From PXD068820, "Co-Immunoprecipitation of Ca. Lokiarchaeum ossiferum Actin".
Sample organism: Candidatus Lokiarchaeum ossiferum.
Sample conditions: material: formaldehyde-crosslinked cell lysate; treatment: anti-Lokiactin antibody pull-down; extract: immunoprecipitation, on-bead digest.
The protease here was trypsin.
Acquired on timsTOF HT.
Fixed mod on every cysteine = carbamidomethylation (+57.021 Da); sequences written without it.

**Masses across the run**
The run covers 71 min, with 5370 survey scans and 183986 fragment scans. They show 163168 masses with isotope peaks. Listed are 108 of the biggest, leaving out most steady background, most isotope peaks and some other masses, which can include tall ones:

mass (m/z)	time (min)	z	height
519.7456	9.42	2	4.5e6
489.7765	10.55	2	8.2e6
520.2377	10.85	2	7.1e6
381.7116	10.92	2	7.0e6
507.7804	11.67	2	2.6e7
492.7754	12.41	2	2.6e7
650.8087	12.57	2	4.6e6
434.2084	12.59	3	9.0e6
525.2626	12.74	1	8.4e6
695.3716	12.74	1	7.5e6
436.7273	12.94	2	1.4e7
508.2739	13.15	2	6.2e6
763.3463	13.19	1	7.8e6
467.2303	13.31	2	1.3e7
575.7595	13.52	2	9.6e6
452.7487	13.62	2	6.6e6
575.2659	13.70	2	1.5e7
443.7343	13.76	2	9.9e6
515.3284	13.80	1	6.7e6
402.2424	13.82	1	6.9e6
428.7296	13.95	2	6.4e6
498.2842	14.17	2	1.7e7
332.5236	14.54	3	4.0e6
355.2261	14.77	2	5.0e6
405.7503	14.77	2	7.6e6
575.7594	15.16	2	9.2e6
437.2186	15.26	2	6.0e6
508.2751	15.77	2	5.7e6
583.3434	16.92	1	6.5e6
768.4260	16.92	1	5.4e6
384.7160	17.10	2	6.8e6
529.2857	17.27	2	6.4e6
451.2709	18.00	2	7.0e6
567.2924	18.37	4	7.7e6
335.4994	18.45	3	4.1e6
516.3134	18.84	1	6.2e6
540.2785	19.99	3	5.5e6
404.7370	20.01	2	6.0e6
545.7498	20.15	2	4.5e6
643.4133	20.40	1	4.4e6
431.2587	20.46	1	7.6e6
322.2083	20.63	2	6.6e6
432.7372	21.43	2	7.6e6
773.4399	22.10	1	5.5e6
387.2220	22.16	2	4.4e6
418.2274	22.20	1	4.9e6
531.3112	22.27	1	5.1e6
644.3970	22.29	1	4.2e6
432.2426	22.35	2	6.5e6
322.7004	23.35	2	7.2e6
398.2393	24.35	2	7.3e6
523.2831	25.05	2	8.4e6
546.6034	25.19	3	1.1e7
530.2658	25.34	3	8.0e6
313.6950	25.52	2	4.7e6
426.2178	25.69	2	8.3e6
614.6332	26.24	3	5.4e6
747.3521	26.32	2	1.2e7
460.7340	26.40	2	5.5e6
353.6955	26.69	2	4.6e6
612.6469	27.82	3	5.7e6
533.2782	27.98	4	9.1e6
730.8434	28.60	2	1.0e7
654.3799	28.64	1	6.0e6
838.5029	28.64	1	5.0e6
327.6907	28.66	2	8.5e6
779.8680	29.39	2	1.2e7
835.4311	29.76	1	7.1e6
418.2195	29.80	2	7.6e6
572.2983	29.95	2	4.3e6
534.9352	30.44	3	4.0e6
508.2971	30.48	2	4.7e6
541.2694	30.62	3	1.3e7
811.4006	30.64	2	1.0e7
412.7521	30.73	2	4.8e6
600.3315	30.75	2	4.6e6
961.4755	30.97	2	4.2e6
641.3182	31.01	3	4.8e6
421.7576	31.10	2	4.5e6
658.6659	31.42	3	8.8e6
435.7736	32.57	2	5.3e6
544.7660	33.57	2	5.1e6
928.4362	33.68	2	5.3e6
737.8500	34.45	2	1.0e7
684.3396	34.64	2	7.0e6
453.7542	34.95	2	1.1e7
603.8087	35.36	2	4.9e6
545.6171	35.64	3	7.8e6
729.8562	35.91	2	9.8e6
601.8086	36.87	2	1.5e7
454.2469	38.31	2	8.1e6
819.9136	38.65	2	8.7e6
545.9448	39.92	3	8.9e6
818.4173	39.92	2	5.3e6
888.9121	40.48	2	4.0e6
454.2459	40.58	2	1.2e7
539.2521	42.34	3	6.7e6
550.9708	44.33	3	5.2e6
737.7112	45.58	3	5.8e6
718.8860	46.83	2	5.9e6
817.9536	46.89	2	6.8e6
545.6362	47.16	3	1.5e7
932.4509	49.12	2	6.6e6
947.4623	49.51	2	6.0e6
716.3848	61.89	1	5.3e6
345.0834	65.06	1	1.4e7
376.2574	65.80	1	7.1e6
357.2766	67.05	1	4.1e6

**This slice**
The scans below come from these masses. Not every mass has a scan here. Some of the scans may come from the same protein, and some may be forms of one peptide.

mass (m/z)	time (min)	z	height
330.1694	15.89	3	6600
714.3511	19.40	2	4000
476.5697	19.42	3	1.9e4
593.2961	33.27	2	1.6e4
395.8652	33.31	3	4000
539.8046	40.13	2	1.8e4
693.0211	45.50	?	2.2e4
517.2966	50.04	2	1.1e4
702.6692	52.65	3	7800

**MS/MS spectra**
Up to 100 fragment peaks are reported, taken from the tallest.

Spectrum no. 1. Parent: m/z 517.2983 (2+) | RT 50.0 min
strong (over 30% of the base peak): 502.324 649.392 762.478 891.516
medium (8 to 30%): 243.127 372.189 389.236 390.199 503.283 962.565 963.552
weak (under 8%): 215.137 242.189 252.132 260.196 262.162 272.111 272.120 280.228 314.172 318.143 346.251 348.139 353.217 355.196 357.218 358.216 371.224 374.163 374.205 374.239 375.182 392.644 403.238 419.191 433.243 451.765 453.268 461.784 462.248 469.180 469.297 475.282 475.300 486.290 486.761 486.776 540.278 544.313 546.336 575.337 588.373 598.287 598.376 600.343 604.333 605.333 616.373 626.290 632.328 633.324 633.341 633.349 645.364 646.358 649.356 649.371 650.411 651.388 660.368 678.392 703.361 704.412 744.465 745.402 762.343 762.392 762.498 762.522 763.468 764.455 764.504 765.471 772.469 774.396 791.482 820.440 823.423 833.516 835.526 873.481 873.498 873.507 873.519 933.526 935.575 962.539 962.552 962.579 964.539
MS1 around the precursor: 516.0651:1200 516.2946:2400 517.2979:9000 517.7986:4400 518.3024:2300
Identified fragments:
  260.196 y2 +LK
  389.236 y3 +E
  502.324 y4 +L
  649.392 y5 +F
  762.478 y6 +L
  891.516 y7 +E
  962.552 y8 +A
  272.120 b3 +AAE
  645.364 b6 +LFL
  774.396 b7 +E
  371.224 y3-18
  744.465 y6-18
  873.507 y7-18
  314.172 internal AEL
  372.189 internal ELF-18
  390.199 internal ELF
  503.283 internal ELFL
Best match: AAELFLELK
ID confidence: 0.99

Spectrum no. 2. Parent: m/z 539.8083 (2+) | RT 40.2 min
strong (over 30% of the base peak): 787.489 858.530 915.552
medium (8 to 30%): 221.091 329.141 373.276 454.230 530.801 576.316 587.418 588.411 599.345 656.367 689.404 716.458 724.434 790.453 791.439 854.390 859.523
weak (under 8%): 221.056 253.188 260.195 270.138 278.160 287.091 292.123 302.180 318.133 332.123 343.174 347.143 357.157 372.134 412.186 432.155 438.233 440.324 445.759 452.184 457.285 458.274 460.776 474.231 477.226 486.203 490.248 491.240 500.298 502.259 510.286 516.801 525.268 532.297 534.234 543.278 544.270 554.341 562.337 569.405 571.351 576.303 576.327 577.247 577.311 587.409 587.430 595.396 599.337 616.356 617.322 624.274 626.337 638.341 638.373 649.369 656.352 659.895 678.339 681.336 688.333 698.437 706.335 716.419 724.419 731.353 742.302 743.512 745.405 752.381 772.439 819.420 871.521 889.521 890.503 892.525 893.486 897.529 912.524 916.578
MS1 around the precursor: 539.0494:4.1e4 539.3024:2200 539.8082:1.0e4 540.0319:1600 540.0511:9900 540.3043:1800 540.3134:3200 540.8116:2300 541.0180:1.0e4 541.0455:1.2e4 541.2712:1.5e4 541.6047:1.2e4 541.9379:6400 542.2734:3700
Identified fragments:
  260.195 y2 +IK
  373.276 y3 +L
  587.409 y5 +TL
  716.458 y6 +E
  787.489 y7 +A
  858.530 y8 +A
  915.552 y9 +G
  458.274 y9(2+)
  221.091 b2 +YG
  292.123 b3 +A
  706.335 b7
  819.420 b8 +L
  569.405 y5-18
  698.437 y6-18
  897.529 y9-18
  688.333 b7-18
  678.339 a7
  530.801 prec-18(2+)
  329.141 internal GAAE
Best match: YGAAETLLIK
ID confidence: 0.99

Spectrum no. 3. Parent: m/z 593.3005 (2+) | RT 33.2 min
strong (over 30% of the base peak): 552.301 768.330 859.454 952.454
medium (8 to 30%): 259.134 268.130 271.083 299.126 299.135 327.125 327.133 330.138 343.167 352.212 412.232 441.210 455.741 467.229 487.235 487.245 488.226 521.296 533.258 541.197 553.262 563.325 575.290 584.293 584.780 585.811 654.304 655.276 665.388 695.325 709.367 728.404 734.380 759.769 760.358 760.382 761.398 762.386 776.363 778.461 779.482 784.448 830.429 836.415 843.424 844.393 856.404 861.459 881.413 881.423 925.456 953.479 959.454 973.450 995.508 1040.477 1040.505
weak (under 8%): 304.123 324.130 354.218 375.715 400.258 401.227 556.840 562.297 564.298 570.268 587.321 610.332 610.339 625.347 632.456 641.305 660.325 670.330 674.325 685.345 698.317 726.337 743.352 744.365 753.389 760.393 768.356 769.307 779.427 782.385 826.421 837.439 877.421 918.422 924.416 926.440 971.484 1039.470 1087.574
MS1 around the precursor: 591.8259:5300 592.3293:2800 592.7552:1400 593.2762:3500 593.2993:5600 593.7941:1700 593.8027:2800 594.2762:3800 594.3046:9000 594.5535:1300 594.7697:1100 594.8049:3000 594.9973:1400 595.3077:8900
Identified fragments:
  843.424 y7
  768.330 b6
  881.413 b7 +I
  441.210 b7(2+)
  952.454 b8 +A
  400.258 y4-18
  488.226 b4-18
  584.293 prec-18(2+)
  584.780 prec-17(2+)
Best match: ARDYFDIASK
ID confidence: 0.98

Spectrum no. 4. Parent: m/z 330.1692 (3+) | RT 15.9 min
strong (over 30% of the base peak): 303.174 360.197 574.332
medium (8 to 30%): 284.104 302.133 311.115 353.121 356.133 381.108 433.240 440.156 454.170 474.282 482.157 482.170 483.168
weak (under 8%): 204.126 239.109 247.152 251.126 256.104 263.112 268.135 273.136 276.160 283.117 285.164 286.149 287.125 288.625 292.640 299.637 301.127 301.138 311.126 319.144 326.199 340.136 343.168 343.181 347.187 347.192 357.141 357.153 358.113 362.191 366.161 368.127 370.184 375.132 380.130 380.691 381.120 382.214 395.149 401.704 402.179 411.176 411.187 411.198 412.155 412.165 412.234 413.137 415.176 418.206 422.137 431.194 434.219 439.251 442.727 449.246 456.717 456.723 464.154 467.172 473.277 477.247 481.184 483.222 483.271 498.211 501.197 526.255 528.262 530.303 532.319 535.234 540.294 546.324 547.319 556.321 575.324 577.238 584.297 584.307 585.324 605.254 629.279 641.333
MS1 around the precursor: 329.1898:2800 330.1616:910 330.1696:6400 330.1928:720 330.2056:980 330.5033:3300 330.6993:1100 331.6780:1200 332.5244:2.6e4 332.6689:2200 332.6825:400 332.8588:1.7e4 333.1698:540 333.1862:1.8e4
Identified fragments:
  303.174 y3 +GAR
  360.197 y4 +G
  473.277 y5 +L
  574.332 y6 +T
  415.176 b3 +NYH
  285.164 y3-18
  286.149 y3-17
  343.168 y4-17
  556.321 y6-18
  347.192 y7-18(2+)
  498.211 b4-18
Best match: NYHTLGGAR
ID confidence: 0.45
Could also be: other, 0.55

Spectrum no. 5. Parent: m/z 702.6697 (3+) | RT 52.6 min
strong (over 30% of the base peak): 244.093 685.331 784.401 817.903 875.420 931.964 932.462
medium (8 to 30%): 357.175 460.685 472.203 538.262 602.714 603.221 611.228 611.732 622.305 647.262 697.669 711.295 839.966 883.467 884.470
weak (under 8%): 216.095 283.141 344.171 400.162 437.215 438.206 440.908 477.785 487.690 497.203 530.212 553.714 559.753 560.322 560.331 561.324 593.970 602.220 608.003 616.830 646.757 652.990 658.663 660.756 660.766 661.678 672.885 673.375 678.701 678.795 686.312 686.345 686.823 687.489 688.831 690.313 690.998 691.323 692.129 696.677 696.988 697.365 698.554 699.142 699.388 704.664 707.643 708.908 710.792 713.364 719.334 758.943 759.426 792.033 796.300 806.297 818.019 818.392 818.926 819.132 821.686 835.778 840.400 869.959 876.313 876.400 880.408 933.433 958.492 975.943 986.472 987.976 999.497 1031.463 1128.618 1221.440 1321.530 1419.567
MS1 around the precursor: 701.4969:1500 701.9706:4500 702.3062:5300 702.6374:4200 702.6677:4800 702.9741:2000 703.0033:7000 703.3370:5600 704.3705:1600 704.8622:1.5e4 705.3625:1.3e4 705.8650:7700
Identified fragments:
  477.785 y8(2+)
  1128.618 y10 +SS
  817.903 y14(2+)
  875.420 y15(2+) +D
  931.964 y16(2+) +I
  244.093 b2 +DQ
  357.175 b3 +I
  472.203 b4 +D
  216.095 a2
  696.677 prec-18(3+)
  696.988 prec-17(3+)
  932.462 y16(2+) isotope
Best match: DQIDPDMYSSHSLMVLVR
ID confidence: 0.90
Probable second peptide in the scan: FHDGSDFNADDVVFTFDR/3 at m/z 701.97, with b3 400.162, y3 437.215, y4 538.262, y5 685.331, y6 784.401, y7 883.467, b11 1221.440

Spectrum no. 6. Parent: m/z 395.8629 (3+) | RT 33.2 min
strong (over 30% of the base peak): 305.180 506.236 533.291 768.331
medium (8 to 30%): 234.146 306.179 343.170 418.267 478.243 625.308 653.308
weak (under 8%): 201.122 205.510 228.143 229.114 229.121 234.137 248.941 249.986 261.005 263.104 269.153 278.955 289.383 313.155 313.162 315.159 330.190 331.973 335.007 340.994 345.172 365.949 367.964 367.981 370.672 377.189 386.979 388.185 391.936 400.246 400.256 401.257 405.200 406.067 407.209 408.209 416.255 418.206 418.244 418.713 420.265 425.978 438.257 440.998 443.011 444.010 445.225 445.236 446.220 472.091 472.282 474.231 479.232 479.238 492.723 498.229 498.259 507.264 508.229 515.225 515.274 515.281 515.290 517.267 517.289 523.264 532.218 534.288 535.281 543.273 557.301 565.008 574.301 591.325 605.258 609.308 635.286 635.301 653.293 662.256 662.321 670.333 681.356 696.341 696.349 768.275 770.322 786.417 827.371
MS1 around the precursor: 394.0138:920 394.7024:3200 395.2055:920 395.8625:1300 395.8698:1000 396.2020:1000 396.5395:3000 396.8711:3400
Identified fragments:
  234.146 y2 +SK
  305.180 y3 +A
  418.267 y4 +I
  533.291 y5 +D
  228.143 b2 +AR
  343.170 b3 +D
  506.236 b4 +Y
  653.308 b5 +F
  768.331 b6 +D
  400.256 y4-18
  201.122 y4-17(2+)
  515.281 y5-18
  635.286 b5-18
  478.243 a4
  625.308 a5
  263.104 internal FD
Best match: ARDYFDIASK
ID confidence: 0.90

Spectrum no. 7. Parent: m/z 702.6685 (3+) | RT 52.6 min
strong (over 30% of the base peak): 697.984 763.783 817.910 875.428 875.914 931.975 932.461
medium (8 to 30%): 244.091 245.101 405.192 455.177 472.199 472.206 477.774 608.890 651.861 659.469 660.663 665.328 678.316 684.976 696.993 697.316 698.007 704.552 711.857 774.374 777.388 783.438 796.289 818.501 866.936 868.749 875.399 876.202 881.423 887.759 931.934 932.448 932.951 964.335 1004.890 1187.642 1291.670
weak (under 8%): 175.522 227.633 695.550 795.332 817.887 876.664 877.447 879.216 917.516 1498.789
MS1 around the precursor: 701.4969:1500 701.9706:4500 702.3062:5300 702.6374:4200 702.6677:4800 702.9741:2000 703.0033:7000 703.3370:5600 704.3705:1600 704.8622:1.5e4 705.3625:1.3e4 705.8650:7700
The same precursor as scan 5 and at about the same time. The peaks in common include that scan's b2, b4, y8(2+), y14(2+), y15(2+) and y16(2+).
Identified fragments:
  477.774 y8(2+)
  1291.670 y11 +YSS
  711.857 y12(2+) +M
  817.910 y14(2+) +PD
  875.428 y15(2+) +D
  931.975 y16(2+) +I
  244.091 b2 +DQ
  472.206 b4 +ID
  455.177 b4-17
  696.993 prec-17(3+)
Best match: DQIDPDMYSSHSLMVLVR
ID confidence: 0.90

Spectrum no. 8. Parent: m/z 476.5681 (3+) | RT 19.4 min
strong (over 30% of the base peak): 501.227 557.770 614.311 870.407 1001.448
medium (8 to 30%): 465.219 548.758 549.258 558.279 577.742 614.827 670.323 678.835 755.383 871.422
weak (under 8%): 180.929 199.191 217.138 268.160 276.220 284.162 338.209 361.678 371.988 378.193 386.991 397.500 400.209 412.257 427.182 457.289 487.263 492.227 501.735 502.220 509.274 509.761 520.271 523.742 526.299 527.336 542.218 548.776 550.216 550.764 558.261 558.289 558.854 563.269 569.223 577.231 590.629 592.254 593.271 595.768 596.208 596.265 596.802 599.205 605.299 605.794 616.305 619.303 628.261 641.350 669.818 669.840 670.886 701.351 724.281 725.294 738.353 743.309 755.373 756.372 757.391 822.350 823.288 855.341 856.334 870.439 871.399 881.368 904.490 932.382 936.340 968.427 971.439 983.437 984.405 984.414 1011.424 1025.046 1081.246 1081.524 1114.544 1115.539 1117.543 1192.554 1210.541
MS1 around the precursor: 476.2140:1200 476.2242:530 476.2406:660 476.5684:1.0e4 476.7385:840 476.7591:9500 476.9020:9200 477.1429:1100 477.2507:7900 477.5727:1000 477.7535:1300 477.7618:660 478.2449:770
Identified fragments:
  755.383 y6
  378.193 y6(2+)
  870.407 y7 +D
  1001.448 y8 +M
  501.227 y8(2+)
  1114.544 y9 +L
  557.770 y9(2+)
  614.311 y10(2+) +I
  678.835 y11(2+) +E
  558.289 b5
  509.274 y4-17
  738.353 y6-17
  983.437 y8-18
  984.414 y8-17
  492.227 y8-18(2+)
  548.758 y9-18(2+)
  549.258 y9-17(2+)
  605.299 y10-18(2+)
  605.794 y10-17(2+)
  669.818 y11-18(2+)
  670.323 y11-17(2+)
  1115.539 y9 isotope
Best match: AEILMDNDNHKK
ID confidence: 0.99

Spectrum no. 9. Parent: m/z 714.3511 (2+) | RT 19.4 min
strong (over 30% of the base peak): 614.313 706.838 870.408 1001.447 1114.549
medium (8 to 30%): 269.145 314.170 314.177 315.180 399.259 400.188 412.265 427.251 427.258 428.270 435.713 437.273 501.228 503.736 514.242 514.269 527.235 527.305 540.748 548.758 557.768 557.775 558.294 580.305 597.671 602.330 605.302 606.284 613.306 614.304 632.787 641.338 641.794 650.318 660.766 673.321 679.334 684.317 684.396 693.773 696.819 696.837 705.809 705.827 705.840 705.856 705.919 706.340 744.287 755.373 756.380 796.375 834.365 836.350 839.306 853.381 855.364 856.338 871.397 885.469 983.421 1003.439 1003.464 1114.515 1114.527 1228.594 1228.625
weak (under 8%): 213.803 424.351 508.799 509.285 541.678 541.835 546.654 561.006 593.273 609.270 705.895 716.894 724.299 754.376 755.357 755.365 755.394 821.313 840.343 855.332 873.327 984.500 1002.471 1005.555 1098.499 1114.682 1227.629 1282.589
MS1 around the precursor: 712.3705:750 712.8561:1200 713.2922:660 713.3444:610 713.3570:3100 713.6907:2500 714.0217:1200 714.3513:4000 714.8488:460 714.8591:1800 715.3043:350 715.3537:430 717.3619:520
The same neutral mass as scan 8, in a different charge state and at about the same time. Recurring here: scan 8's b5, y6, y7, y8, y8(2+), y9, y9(2+) and y10(2+).
Identified fragments:
  412.265 y3 +HKK
  641.338 y5 +DN
  755.373 y6 +N
  870.408 y7 +D
  435.713 y7(2+)
  1001.447 y8 +M
  501.228 y8(2+)
  1114.527 y9 +L
  557.768 y9(2+)
  1227.629 y10 +I
  614.313 y10(2+)
  314.170 b3 +AEI
  427.258 b4 +L
  558.294 b5 +M
  673.321 b6 +D
  509.285 y4-17
  853.381 y7-17
  983.421 y8-18
  548.758 y9-18(2+)
  605.302 y10-18(2+)
  632.787 b11-17(2+)
  399.259 a4
  705.840 prec-17(2+)
  1228.625 y10 isotope
Best match: AEILMDNDNHKK
ID confidence: 0.99

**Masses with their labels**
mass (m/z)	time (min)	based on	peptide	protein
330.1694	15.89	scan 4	NYHTLGGAR (only a guess)	Tetratricopeptide repeat protein (A0ABY6I0I9), if the peptide is right
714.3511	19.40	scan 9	AEILMDNDNHKK	Tetratricopeptide repeat protein (A0ABY6I0I9)
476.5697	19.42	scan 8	AEILMDNDNHKK	Tetratricopeptide repeat protein (A0ABY6I0I9)
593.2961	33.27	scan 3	ARDYFDIASK	Tetratricopeptide repeat protein (A0ABY6I0I9)
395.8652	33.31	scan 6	ARDYFDIASK	Tetratricopeptide repeat protein (A0ABY6I0I9)
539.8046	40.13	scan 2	YGAAETLLIK	Tetratricopeptide repeat protein (A0ABY6I0I9)
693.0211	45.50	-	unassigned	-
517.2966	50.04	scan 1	AAELFLELK	Tetratricopeptide repeat protein (A0ABY6I0I9)
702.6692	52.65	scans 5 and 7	DQIDPDMYSSHSLMVLVR	Tetratricopeptide repeat protein (A0ABY6I0I9)

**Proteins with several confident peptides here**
- Scans 1, 2, 3, 5, 6, 7, 8 and 9: 5 peptides of Tetratricopeptide repeat protein (NEF87_004616, A0ABY6I0I9). These scans cover residues 18-29, 37-45, 93-102, 145-162 and 188-197 of its 441 residues. Scan 4 may belong here too.